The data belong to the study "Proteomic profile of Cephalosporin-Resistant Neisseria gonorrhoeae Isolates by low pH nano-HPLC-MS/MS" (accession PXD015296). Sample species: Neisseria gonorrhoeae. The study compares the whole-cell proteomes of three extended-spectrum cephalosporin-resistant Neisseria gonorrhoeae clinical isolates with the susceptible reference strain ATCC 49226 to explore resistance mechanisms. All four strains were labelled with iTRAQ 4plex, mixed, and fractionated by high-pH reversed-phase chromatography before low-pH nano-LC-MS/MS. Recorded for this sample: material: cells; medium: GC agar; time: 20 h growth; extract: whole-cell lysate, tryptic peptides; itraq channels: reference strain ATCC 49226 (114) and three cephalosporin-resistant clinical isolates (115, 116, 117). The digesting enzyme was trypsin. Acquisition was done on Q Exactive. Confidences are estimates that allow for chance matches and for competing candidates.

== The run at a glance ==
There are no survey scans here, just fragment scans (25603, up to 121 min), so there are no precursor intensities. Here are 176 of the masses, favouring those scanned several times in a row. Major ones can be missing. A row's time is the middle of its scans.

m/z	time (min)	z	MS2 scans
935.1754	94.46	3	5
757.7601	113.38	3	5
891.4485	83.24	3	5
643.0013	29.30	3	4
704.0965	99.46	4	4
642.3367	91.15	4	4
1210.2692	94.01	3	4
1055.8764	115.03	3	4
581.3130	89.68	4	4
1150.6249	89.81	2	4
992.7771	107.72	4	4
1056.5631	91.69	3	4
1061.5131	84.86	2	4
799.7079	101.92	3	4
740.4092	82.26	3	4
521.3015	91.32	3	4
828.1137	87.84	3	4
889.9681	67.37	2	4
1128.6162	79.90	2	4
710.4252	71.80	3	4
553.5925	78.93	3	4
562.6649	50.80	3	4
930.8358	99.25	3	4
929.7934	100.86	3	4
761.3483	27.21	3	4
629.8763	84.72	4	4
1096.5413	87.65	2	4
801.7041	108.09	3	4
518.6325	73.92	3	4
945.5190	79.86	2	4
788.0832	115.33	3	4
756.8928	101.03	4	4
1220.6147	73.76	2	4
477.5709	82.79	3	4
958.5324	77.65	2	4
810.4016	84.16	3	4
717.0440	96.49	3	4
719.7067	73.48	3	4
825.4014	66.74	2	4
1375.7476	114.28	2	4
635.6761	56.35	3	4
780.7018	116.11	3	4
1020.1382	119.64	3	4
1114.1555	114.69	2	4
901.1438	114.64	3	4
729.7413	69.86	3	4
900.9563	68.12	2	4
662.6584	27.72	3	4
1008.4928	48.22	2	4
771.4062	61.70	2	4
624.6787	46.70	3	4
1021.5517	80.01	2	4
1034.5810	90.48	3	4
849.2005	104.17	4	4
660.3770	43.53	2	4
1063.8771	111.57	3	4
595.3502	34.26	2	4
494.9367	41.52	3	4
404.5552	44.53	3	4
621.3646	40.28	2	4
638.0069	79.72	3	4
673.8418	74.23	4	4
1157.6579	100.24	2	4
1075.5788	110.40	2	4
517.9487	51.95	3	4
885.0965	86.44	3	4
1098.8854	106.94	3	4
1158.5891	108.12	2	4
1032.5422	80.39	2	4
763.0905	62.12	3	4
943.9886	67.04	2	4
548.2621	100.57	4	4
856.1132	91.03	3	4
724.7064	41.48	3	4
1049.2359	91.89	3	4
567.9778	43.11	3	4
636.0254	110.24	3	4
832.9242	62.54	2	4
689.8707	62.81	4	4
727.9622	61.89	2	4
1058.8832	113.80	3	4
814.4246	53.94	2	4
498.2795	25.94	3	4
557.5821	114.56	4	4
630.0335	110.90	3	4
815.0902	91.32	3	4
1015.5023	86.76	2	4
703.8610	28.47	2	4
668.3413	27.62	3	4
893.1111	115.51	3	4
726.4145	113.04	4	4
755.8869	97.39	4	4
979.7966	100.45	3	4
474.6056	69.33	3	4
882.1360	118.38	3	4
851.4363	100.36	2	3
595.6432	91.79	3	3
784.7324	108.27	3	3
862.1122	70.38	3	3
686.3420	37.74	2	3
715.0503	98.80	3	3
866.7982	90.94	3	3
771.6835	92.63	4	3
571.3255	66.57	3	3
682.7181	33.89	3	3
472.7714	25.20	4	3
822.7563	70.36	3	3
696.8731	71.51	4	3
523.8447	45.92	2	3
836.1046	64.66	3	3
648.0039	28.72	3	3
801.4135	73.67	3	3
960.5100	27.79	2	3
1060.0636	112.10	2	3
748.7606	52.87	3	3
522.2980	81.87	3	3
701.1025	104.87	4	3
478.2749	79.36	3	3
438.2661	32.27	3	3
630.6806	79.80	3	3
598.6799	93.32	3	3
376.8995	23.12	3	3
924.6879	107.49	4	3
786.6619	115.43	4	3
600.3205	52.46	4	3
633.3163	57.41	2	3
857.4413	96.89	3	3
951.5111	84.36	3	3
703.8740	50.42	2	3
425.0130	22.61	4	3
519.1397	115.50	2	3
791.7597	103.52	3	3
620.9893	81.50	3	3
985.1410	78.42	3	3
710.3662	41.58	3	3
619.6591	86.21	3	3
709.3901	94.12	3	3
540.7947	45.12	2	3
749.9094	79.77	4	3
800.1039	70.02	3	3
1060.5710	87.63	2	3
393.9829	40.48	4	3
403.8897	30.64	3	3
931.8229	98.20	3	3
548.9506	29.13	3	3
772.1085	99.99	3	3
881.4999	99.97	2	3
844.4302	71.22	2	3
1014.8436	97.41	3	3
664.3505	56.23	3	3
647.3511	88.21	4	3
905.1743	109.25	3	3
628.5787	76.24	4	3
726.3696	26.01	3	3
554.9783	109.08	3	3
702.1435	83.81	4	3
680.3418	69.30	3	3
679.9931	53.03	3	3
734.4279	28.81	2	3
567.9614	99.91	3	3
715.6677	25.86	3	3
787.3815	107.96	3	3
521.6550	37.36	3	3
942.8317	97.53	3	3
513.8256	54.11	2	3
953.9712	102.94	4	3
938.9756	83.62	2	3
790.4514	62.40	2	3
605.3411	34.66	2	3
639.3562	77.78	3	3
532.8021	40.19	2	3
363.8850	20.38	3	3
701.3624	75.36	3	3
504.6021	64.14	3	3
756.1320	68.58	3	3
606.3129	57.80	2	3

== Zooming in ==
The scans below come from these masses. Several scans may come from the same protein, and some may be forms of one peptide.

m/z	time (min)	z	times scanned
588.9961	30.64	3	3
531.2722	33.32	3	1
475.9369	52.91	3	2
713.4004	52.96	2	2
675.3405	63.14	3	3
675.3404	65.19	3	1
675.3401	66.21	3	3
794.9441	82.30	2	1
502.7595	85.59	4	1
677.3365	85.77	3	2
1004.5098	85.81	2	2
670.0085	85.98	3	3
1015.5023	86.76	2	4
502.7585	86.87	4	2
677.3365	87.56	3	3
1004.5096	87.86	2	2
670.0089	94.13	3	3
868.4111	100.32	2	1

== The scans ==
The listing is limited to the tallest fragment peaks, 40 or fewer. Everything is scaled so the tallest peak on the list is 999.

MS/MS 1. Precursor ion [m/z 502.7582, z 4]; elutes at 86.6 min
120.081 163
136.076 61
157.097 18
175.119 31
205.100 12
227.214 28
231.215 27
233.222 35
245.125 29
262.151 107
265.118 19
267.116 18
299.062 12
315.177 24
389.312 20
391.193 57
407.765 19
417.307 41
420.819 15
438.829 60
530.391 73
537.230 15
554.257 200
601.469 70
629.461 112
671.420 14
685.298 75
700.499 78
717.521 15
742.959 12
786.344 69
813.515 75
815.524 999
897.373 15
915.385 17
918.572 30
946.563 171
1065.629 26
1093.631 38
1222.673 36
Putative peptide: [iTRAQ4plex]-K[iTRAQ4plex]LVADMFETMYESR (near certain)
Matched peaks:
120.081 → imm(F)
136.076 → imm(Y)
175.119 → y1
245.125 → y2-NH3
262.151 → y2
389.312 → a1
391.193 → y3
417.307 → b1
530.391 → b2
537.230 → y4-NH3
554.257 → y4
601.469 → a3
629.461 → b3
685.298 → y5
700.499 → b4
786.344 → y6
815.524 → b5
897.373 → y7-H2O
915.385 → y7
918.572 → a6
946.563 → b6
1093.631 → b7
1222.673 → b8

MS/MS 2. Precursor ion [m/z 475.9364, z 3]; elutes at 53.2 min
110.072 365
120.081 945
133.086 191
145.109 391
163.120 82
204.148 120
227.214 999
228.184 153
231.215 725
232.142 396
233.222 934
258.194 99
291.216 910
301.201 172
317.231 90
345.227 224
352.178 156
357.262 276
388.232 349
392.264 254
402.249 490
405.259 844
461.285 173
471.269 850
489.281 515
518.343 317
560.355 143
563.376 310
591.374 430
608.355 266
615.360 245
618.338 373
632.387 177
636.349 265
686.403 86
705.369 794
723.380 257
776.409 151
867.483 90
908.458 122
Putative peptide: [iTRAQ4plex]-SIGSFSANLNK[iTRAQ4plex] (near certain)
Matched peaks:
120.081 → imm(F)
145.109 → cleaved tag
204.148 → a1
232.142 → b1
291.216 → y1
317.231 → a2
345.227 → b2
388.232 → y2-NH3
402.249 → b3
405.259 → y2
461.285 → a4
471.269 → b4-H2O
489.281 → b4
518.343 → y3
608.355 → a5
615.360 → y4-NH3
618.338 → b5-H2O
632.387 → y4
636.349 → b5
686.403 → y5-NH3
705.369 → b6-H2O
723.380 → b6
776.409 → b7-H2O
908.458 → b8

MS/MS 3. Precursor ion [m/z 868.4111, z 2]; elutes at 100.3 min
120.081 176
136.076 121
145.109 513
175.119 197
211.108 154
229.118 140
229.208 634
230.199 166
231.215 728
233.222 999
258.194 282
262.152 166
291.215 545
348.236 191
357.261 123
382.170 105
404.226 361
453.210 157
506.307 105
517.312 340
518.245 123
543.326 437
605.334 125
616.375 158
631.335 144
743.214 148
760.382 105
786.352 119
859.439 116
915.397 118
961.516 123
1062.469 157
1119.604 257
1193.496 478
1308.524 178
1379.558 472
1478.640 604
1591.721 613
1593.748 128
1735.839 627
Against scan 1, this peptide measures about 272.20 Da lighter. The peaks in common include scan 1's y1, y2, y6 and y7. Shifted by that mass: scan 1's b2 to 258.194 (b1 here), b3 to 357.261 (b2 here), b5 to 543.326 (b4 here).
Putative peptide: [iTRAQ4plex]-LVADMFETMYESR (near certain)
Matched peaks:
120.081 → imm(F)
136.076 → imm(Y)
145.109 → cleaved tag
175.119 → y1
230.199 → a1
258.194 → b1
262.152 → y2
357.261 → b2
543.326 → b4
786.352 → y6
915.397 → y7
1062.469 → y8
1193.496 → y9
1308.524 → y10
1379.558 → y11
1478.640 → y12

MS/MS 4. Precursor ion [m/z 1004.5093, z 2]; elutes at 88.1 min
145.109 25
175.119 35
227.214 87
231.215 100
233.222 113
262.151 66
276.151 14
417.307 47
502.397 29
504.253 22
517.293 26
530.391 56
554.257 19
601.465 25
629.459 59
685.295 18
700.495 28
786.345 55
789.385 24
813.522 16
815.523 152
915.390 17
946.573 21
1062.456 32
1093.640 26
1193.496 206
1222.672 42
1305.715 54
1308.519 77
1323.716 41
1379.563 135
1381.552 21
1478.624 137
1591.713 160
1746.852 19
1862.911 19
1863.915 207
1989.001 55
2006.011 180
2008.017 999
The same neutral mass as scan 1, at another charge, but 2 min later. Recurring here: scan 1's b7, b8, y1, y2, y4, y5, y6 and y7.
Putative peptide: [iTRAQ4plex]-K[iTRAQ4plex]LVADMFETMYESR (near certain)
Matched peaks:
145.109 → cleaved tag
175.119 → y1
262.151 → y2
417.307 → b1
502.397 → a2
530.391 → b2
554.257 → y4
601.465 → a3
629.459 → b3
685.295 → y5
700.495 → b4
786.345 → y6
815.523 → b5
915.390 → y7
1062.456 → y8
1093.640 → b7
1193.496 → y9
1222.672 → b8
1305.715 → b9-H2O
1308.519 → y10
1323.716 → b9
1379.563 → y11
1478.624 → y12
1591.713 → y13
2008.017 → p

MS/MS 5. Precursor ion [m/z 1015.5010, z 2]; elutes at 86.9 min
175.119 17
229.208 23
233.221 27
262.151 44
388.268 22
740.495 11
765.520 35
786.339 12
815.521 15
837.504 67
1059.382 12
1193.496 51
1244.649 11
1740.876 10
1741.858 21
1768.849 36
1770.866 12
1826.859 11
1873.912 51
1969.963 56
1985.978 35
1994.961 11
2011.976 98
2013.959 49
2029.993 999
Putative peptide: [iTRAQ4plex]-K[iTRAQ4plex]LVADMFETMYESR with a sodium ion in place of a proton (+21.982 Da); the site is not settled (toss-up)
Matched peaks:
175.119 → y1
262.151 → y2
786.339 → y6
837.504 → b5
1193.496 → y9
1244.649 → b8
1768.849 → b12
2029.993 → p

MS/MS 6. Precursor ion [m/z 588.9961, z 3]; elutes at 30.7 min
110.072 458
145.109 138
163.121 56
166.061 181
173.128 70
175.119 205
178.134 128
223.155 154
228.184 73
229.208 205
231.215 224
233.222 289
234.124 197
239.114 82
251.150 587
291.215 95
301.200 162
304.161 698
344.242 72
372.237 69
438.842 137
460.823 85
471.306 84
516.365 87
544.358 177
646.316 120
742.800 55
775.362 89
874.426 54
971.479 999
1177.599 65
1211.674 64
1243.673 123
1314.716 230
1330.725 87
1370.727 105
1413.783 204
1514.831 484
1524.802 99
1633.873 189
Putative peptide: LHTVAK[iTRAQ4plex]PVEQVDER (near certain)
Matched peaks:
110.072 → imm(H)
145.109 → cleaved tag
175.119 → y1
223.155 → a2
239.114 → HT internal
251.150 → b2
304.161 → y2
344.242 → AK[iTRAQ4plex] internal
544.358 → TVAK[iTRAQ4plex] internal
646.316 → y5
775.362 → y6
874.426 → y7
971.479 → y8
1243.673 → y9
1314.716 → y10
1413.783 → y11
1514.831 → y12
1633.873 → y13-H2O

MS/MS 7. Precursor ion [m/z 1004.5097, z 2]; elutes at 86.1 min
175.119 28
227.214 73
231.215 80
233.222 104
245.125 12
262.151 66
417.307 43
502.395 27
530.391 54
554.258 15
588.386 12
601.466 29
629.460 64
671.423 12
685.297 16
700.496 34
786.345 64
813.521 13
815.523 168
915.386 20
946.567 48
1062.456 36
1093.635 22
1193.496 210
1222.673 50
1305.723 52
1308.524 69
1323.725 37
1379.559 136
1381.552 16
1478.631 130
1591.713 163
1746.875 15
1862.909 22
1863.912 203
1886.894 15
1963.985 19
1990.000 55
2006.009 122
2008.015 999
Same precursor as scan 4, but 2 min earlier. The peaks in common include that scan's y6, y7, y8, y9, y10, y11, y12 and y13.
Putative peptide: [iTRAQ4plex]-K[iTRAQ4plex]LVADMFETMYESR (near certain)
Matched peaks:
175.119 → y1
245.125 → y2-NH3
262.151 → y2
417.307 → b1
502.395 → a2
530.391 → b2
554.258 → y4
601.466 → a3
629.460 → b3
685.297 → y5
700.496 → b4
786.345 → y6
815.523 → b5
915.386 → y7
946.567 → b6
1062.456 → y8
1093.635 → b7
1193.496 → y9
1222.673 → b8
1305.723 → b9-H2O
1308.524 → y10
1323.725 → b9
1379.559 → y11
1478.631 → y12
1591.713 → y13
1746.875 → b12
2008.015 → p

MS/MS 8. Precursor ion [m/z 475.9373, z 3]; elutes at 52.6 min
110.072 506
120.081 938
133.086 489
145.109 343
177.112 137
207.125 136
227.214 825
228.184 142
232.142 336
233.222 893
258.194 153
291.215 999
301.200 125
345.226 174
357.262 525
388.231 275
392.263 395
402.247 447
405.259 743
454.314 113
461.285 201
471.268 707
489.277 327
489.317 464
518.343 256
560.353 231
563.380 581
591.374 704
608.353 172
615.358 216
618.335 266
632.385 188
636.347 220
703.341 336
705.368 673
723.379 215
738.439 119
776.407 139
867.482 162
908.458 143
The same precursor as scan 2. The peaks in common include scan 2's b4, b5, b6, b8, y1, y2, y3 and y4.
Putative peptide: [iTRAQ4plex]-SIGSFSANLNK[iTRAQ4plex] (near certain)
Matched peaks:
120.081 → imm(F)
145.109 → cleaved tag
232.142 → b1
291.215 → y1
345.226 → b2
388.231 → y2-NH3
402.247 → b3
405.259 → y2
461.285 → a4
471.268 → b4-H2O
489.277 → b4
518.343 → y3
608.353 → a5
615.358 → y4-NH3
618.335 → b5-H2O
632.385 → y4
636.347 → b5
705.368 → b6-H2O
723.379 → b6
776.407 → b7-H2O
908.458 → b8
Likely interfering peptide: [iTRAQ4plex]-LVPHFEAPTK[iTRAQ4plex]/3 at m/z 476.28, with b2 357.262, y2 392.263, b3 454.314, y3 489.317, y4 560.353, b4 591.374, b5 738.439, b6 867.482

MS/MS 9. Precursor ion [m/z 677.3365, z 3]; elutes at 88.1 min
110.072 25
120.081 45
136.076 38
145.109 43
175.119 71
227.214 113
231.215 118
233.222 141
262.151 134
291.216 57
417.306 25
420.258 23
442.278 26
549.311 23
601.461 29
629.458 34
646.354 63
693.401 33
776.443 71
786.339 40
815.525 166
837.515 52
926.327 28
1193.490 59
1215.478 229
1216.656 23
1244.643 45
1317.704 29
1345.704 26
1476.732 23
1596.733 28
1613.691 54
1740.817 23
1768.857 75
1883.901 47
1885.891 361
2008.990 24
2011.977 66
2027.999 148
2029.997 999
Compared with scan 7, this peptide measures about 21.98 Da heavier. The peaks in common include that scan's b1, b3, y1, y2, y6 and y9. Moved by the same mass: scan 7's b5 to 837.515, b8 to 1244.643, b9 to 1345.704, b12 to 1768.857, y13 to 1613.691.
Putative peptide: [iTRAQ4plex]-K[iTRAQ4plex]LVADMFETMYESR with a sodium ion in place of a proton (+21.982 Da); the site is not settled (very likely)
Matched peaks:
120.081 → imm(F)
136.076 → imm(Y)
145.109 → cleaved tag
175.119 → y1
262.151 → y2
417.306 → b1
549.311 → b7-H2O 2+
601.461 → a3
629.458 → b3
786.339 → y6
837.515 → b5
1193.490 → y9
1216.656 → a8
1244.643 → b8
1317.704 → a9
1345.704 → b9
1476.732 → b10
1613.691 → y13
1768.857 → b12
2029.997 → p

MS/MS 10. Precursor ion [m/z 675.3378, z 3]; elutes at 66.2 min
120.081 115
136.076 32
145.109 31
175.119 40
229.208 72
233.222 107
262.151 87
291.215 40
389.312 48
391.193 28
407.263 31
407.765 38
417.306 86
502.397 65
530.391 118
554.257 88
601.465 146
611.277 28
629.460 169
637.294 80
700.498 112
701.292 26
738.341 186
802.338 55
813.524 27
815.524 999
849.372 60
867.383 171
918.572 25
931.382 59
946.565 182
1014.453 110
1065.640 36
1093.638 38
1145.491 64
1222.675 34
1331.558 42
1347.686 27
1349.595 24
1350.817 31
Relative to scan 7, the neutral mass is about 15.99 Da heavier. Recurring here: that scan's b4, b5, b6, b7, b8, y1, y2 and y4. Shifted by that mass: that scan's y5 to 701.292, y6 to 802.338, y7 to 931.382.
Putative peptide: [iTRAQ4plex]-K[iTRAQ4plex]LVADMFETM[Oxidation]YESR (near certain)
Matched peaks:
120.081 → imm(F)
136.076 → imm(Y)
145.109 → cleaved tag
175.119 → y1
262.151 → y2
389.312 → a1
391.193 → y3
417.306 → b1
502.397 → a2
530.391 → b2
554.257 → y4
601.465 → a3
629.460 → b3
637.294 → y5-CH4SO
700.498 → b4
701.292 → y5
738.341 → y6-CH4SO
802.338 → y6
815.524 → b5
867.383 → y7-CH4SO
918.572 → a6
931.382 → y7
946.565 → b6
1014.453 → y8-CH4SO
1065.640 → a7
1093.638 → b7
1145.491 → y9-CH4SO
1222.675 → b8
1331.558 → y11-CH4SO

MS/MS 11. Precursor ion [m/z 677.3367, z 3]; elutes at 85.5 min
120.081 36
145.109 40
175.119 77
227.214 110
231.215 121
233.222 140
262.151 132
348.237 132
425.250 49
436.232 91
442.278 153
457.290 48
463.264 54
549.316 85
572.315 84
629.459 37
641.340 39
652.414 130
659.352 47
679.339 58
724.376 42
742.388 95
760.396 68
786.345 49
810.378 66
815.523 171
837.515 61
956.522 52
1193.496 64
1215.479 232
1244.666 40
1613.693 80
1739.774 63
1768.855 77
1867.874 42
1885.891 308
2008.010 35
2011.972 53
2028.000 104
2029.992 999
Putative peptide: [iTRAQ4plex]-K[iTRAQ4plex]LVADMFETMYESR with a sodium ion in place of a proton (+21.982 Da) (unlocalised) (toss-up)
Matched peaks:
120.081 → imm(F)
145.109 → cleaved tag
175.119 → y1
262.151 → y2
629.459 → b3
786.345 → y6
1193.496 → y9
1244.666 → b8
1613.693 → y13
1768.855 → b12
2029.992 → p

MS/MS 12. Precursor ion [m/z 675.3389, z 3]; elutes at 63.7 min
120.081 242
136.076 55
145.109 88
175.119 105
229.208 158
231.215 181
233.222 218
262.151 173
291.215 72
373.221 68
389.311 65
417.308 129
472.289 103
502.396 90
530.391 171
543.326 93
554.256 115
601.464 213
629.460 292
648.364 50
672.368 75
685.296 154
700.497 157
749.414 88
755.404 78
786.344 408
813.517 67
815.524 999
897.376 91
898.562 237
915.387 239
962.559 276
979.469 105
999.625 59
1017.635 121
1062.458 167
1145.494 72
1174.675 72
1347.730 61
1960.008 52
Same precursor as scan 10, but 3 min earlier. A modification may sit on another residue here, which would move the fragments between the two sites. Shared peaks include that scan's b1, b2, b3, b4, b5, y1, y2 and y4.
Putative peptide: [iTRAQ4plex]-K[iTRAQ4plex]LVADM[Oxidation]FETMYESR (near certain)
Matched peaks:
120.081 → imm(F)
136.076 → imm(Y)
145.109 → cleaved tag
175.119 → y1
262.151 → y2
389.311 → a1
417.308 → b1
502.396 → a2
530.391 → b2
554.256 → y4
601.464 → a3
629.460 → b3
685.296 → y5
700.497 → b4
786.344 → y6
815.524 → b5
897.376 → y7-H2O
898.562 → b6-CH4SO
915.387 → y7
962.559 → b6
1062.458 → y8
1145.494 → y9-CH4SO
1174.675 → b8-CH4SO

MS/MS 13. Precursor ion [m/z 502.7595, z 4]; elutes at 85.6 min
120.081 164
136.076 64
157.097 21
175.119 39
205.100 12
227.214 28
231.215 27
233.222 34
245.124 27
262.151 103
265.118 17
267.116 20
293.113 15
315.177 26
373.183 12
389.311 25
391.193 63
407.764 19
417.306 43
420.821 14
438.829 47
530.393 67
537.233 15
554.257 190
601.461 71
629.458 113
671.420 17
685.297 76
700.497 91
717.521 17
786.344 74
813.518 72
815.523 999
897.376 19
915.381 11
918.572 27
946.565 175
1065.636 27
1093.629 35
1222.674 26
Same neutral mass as scan 7, in a different charge state and at about the same time. Recurring here: that scan's b7, b8, y1, y2, y4, y5, y6 and y7.
Putative peptide: [iTRAQ4plex]-K[iTRAQ4plex]LVADMFETMYESR (near certain)
Matched peaks:
120.081 → imm(F)
136.076 → imm(Y)
175.119 → y1
245.124 → y2-NH3
262.151 → y2
265.118 → YE-CO internal
293.113 → YE internal
373.183 → y3-H2O
389.311 → a1
391.193 → y3
417.306 → b1
530.393 → b2
537.233 → y4-NH3
554.257 → y4
601.461 → a3
629.458 → b3
685.297 → y5
700.497 → b4
786.344 → y6
815.523 → b5
897.376 → y7-H2O
915.381 → y7
918.572 → a6
946.565 → b6
1065.636 → a7
1093.629 → b7
1222.674 → b8

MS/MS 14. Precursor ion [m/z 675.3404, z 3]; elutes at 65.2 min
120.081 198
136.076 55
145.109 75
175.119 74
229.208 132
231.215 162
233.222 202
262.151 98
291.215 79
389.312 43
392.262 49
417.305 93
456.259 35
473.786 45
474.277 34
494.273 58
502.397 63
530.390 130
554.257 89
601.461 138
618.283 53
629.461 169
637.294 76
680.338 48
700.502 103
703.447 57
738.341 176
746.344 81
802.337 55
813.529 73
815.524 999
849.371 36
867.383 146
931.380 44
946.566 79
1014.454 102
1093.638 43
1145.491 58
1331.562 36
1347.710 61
Same precursor as scan 12, but 2 min later. A modification may sit on another residue here, which would move the fragments between the two sites. Recurring here: that scan's b1, b2, b3, b4, b5, y1, y2 and y4.
Putative peptide: [iTRAQ4plex]-K[iTRAQ4plex]LVADMFETM[Oxidation]YESR (near certain)
Matched peaks:
120.081 → imm(F)
136.076 → imm(Y)
145.109 → cleaved tag
175.119 → y1
262.151 → y2
389.312 → a1
417.305 → b1
473.786 → b6 2+
502.397 → a2
530.390 → b2
554.257 → y4
601.461 → a3
629.461 → b3
637.294 → y5-CH4SO
700.502 → b4
738.341 → y6-CH4SO
802.337 → y6
815.524 → b5
867.383 → y7-CH4SO
931.380 → y7
946.566 → b6
1014.454 → y8-CH4SO
1093.638 → b7
1145.491 → y9-CH4SO
1331.562 → y11-CH4SO

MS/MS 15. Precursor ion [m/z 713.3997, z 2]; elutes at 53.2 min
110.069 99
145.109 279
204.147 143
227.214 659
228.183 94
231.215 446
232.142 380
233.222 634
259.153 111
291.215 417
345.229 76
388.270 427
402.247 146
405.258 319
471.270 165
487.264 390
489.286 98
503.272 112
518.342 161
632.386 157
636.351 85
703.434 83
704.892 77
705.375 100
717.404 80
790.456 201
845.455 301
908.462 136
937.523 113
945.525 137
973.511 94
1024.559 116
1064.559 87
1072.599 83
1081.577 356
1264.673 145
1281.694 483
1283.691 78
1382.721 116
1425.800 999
The same neutral mass as scan 2, at another charge and at about the same time. The peaks in common include that scan's b3, b4, b5, b8, y1, y2, y3 and y4.
Putative peptide: [iTRAQ4plex]-SIGSFSANLNK[iTRAQ4plex] (near certain)
Matched peaks:
145.109 → cleaved tag
204.147 → a1
232.142 → b1
291.215 → y1
345.229 → b2
402.247 → b3
405.258 → y2
471.270 → b4-H2O
489.286 → b4
518.342 → y3
632.386 → y4
636.351 → b5
704.892 → p-NH3 2+
705.375 → b6-H2O
790.456 → y6
908.462 → b8
937.523 → y7
1024.559 → y8
1064.559 → y9-NH3
1081.577 → y9
1425.800 → p

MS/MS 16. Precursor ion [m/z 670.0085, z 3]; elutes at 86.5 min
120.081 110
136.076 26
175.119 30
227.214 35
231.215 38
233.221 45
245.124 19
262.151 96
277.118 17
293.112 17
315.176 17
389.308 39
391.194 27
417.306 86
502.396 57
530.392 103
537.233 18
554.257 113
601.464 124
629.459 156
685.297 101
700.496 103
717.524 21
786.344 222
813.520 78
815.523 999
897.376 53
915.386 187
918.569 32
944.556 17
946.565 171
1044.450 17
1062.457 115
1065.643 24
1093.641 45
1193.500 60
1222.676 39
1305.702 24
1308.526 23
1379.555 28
Same neutral mass as scan 1, at another charge and at about the same time. Shared peaks include that scan's b8, y1, y2, y3, y4, y5, y6 and y7.
Putative peptide: [iTRAQ4plex]-K[iTRAQ4plex]LVADMFETMYESR (near certain)
Matched peaks:
120.081 → imm(F)
136.076 → imm(Y)
175.119 → y1
245.124 → y2-NH3
262.151 → y2
277.118 → FE internal
293.112 → YE internal
389.308 → a1
391.194 → y3
417.306 → b1
502.396 → a2
530.392 → b2
537.233 → y4-NH3
554.257 → y4
601.464 → a3
629.459 → b3
685.297 → y5
700.496 → b4
786.344 → y6
815.523 → b5
897.376 → y7-H2O
915.386 → y7
918.569 → a6
946.565 → b6
1044.450 → y8-H2O
1062.457 → y8
1065.643 → a7
1093.641 → b7
1193.500 → y9
1222.676 → b8
1305.702 → b9-H2O
1308.526 → y10
1379.555 → y11

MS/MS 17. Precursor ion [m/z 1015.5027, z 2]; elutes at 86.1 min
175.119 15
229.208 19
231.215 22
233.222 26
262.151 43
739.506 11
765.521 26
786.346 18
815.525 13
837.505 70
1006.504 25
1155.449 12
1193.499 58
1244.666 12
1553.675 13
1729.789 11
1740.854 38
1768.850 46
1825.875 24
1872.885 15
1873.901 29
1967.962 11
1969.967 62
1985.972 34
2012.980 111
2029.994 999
Putative peptide: [iTRAQ4plex]-K[iTRAQ4plex]LVADMFETMYESR with a sodium ion in place of a proton (+21.982 Da); the site is not settled (toss-up)
Matched peaks:
175.119 → y1
262.151 → y2
786.346 → y6
837.505 → b5
1006.504 → p-H2O 2+
1193.499 → y9
1244.666 → b8
1740.854 → a12
1768.850 → b12
2029.994 → p

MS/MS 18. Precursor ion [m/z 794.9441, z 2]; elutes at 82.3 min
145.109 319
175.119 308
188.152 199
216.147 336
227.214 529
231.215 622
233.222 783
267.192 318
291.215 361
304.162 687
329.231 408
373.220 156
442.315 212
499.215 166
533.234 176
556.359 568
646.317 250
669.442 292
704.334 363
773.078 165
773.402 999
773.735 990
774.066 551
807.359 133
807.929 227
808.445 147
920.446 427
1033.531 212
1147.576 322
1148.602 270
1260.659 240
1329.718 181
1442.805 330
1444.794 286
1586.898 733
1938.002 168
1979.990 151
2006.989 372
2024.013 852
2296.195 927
Putative peptide: [iTRAQ4plex]-ALLNILQYPDER (near certain)
Matched peaks:
145.109 → cleaved tag
175.119 → y1
188.152 → a1
216.147 → b1
304.162 → y2
329.231 → b2
442.315 → b3
499.215 → y4-NH3
556.359 → b4
669.442 → b5
807.359 → y6
920.446 → y7
1033.531 → y8
1147.576 → y9
1260.659 → y10

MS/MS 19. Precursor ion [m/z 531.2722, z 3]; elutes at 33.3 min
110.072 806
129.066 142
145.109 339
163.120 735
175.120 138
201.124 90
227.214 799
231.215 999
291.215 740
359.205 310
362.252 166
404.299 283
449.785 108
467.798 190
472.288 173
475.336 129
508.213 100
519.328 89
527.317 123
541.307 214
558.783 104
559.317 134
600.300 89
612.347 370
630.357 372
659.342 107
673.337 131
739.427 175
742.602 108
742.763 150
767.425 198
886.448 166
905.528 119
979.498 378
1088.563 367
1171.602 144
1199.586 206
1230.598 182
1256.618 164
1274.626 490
Putative peptide: not identified

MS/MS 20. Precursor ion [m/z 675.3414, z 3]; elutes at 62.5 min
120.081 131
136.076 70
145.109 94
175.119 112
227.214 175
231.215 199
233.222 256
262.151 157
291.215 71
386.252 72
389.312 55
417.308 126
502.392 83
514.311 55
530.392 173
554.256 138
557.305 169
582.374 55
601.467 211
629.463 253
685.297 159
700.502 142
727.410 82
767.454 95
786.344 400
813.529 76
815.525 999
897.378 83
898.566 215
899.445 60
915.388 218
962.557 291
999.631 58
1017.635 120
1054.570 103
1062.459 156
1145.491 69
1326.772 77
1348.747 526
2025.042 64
Same precursor as scan 14, but 3 min earlier. A modification may sit on another residue here, which would move the fragments between the two sites. The peaks in common include scan 14's b1, b2, b3, b4, b5, y1, y2 and y4.
Putative peptide: [iTRAQ4plex]-K[iTRAQ4plex]LVADM[Oxidation]FETMYESR (near certain)
Matched peaks:
120.081 → imm(F)
136.076 → imm(Y)
145.109 → cleaved tag
175.119 → y1
262.151 → y2
389.312 → a1
417.308 → b1
502.392 → a2
530.392 → b2
554.256 → y4
601.467 → a3
629.463 → b3
685.297 → y5
700.502 → b4
786.344 → y6
815.525 → b5
897.378 → y7-H2O
898.566 → b6-CH4SO
915.388 → y7
962.557 → b6
1062.459 → y8
1145.491 → y9-CH4SO

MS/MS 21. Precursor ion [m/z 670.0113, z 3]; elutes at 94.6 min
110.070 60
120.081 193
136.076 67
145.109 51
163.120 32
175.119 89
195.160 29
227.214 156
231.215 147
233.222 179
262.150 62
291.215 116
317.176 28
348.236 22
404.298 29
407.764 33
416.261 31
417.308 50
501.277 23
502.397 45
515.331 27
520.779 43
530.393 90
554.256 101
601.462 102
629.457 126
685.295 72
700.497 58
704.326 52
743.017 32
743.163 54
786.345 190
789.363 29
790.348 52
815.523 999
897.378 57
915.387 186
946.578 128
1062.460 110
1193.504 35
The same neutral mass as scan 13, in a different charge state, but 9 min later. Recurring here: that scan's b5, b6, y1, y2, y4, y5, y6 and y7.
Putative peptide: [iTRAQ4plex]-K[iTRAQ4plex]LVADMFETMYESR (near certain)
Matched peaks:
120.081 → imm(F)
136.076 → imm(Y)
145.109 → cleaved tag
175.119 → y1
262.150 → y2
417.308 → b1
502.397 → a2
530.393 → b2
554.256 → y4
601.462 → a3
629.457 → b3
685.295 → y5
700.497 → b4
786.345 → y6
815.523 → b5
897.378 → y7-H2O
915.387 → y7
946.578 → b6
1062.460 → y8
1193.504 → y9

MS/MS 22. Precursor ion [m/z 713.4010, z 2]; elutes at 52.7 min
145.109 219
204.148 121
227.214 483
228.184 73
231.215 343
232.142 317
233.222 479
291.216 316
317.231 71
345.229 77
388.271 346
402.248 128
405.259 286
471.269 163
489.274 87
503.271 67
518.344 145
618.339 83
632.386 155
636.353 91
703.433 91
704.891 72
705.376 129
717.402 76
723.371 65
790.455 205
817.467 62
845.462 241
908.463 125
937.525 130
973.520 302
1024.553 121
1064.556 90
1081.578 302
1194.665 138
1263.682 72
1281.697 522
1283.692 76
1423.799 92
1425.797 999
Same neutral mass as scan 2, at another charge and at about the same time. Recurring here: scan 2's b3, b4, b5, b8, y1, y2, y3 and y4.
Putative peptide: [iTRAQ4plex]-SIGSFSANLNK[iTRAQ4plex] (near certain)
Matched peaks:
145.109 → cleaved tag
204.148 → a1
232.142 → b1
291.216 → y1
317.231 → a2
345.229 → b2
402.248 → b3
405.259 → y2
471.269 → b4-H2O
489.274 → b4
518.344 → y3
618.339 → b5-H2O
632.386 → y4
636.353 → b5
704.891 → p-NH3 2+
705.376 → b6-H2O
790.455 → y6
908.463 → b8
937.525 → y7
1024.553 → y8
1064.556 → y9-NH3
1081.578 → y9
1194.665 → y10
1425.797 → p
Likely interfering peptide: [iTRAQ4plex]-RSDTLQQVQTALQHPK[iTRAQ4plex]/3 at m/z 713.40, with y2 388.271, b3 503.271, b5 717.402, b6 845.462, b7 973.520

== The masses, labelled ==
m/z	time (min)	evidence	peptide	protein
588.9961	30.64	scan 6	LHTVAK[iTRAQ4plex]PVEQVDER	def
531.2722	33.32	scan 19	no label	-
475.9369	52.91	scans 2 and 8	[iTRAQ4plex]-SIGSFSANLNK[iTRAQ4plex]	grxB
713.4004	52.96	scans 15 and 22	[iTRAQ4plex]-SIGSFSANLNK[iTRAQ4plex]	grxB
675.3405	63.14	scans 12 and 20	[iTRAQ4plex]-K[iTRAQ4plex]LVADM[Oxidation]FETMYESR	def
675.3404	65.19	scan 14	[iTRAQ4plex]-K[iTRAQ4plex]LVADMFETM[Oxidation]YESR	def
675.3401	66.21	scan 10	[iTRAQ4plex]-K[iTRAQ4plex]LVADMFETM[Oxidation]YESR	def
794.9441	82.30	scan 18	[iTRAQ4plex]-ALLNILQYPDER	def
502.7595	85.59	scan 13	[iTRAQ4plex]-K[iTRAQ4plex]LVADMFETMYESR	def
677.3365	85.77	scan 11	[iTRAQ4plex]-K[iTRAQ4plex]LVADMFETMYESR and a sodium ion in place of a proton (+21.982 Da), position not fixed by the fragments (only a guess)	def, if the peptide is right
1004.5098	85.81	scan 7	[iTRAQ4plex]-K[iTRAQ4plex]LVADMFETMYESR	def
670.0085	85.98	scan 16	[iTRAQ4plex]-K[iTRAQ4plex]LVADMFETMYESR	def
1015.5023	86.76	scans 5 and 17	[iTRAQ4plex]-K[iTRAQ4plex]LVADMFETMYESR with a sodium ion in place of a proton (+21.982 Da); the site is not settled (only a guess)	def, if the peptide is right
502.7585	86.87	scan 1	[iTRAQ4plex]-K[iTRAQ4plex]LVADMFETMYESR	def
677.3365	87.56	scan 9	[iTRAQ4plex]-K[iTRAQ4plex]LVADMFETMYESR and a sodium ion in place of a proton (+21.982 Da), position not fixed by the fragments	def
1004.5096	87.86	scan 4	[iTRAQ4plex]-K[iTRAQ4plex]LVADMFETMYESR	def
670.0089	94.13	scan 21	[iTRAQ4plex]-K[iTRAQ4plex]LVADMFETMYESR	def
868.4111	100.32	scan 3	[iTRAQ4plex]-LVADMFETMYESR	def

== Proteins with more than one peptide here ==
- Scans 1, 3, 4, 6, 7, 9, 10, 12, 13, 14, 16, 18, 20 and 21: 4 peptides of Peptide deformylase (def, Q5F5P6). These scans cover residues 2-27 and 30-43 of its 167 residues. Scans 5, 11 and 17 may belong here too.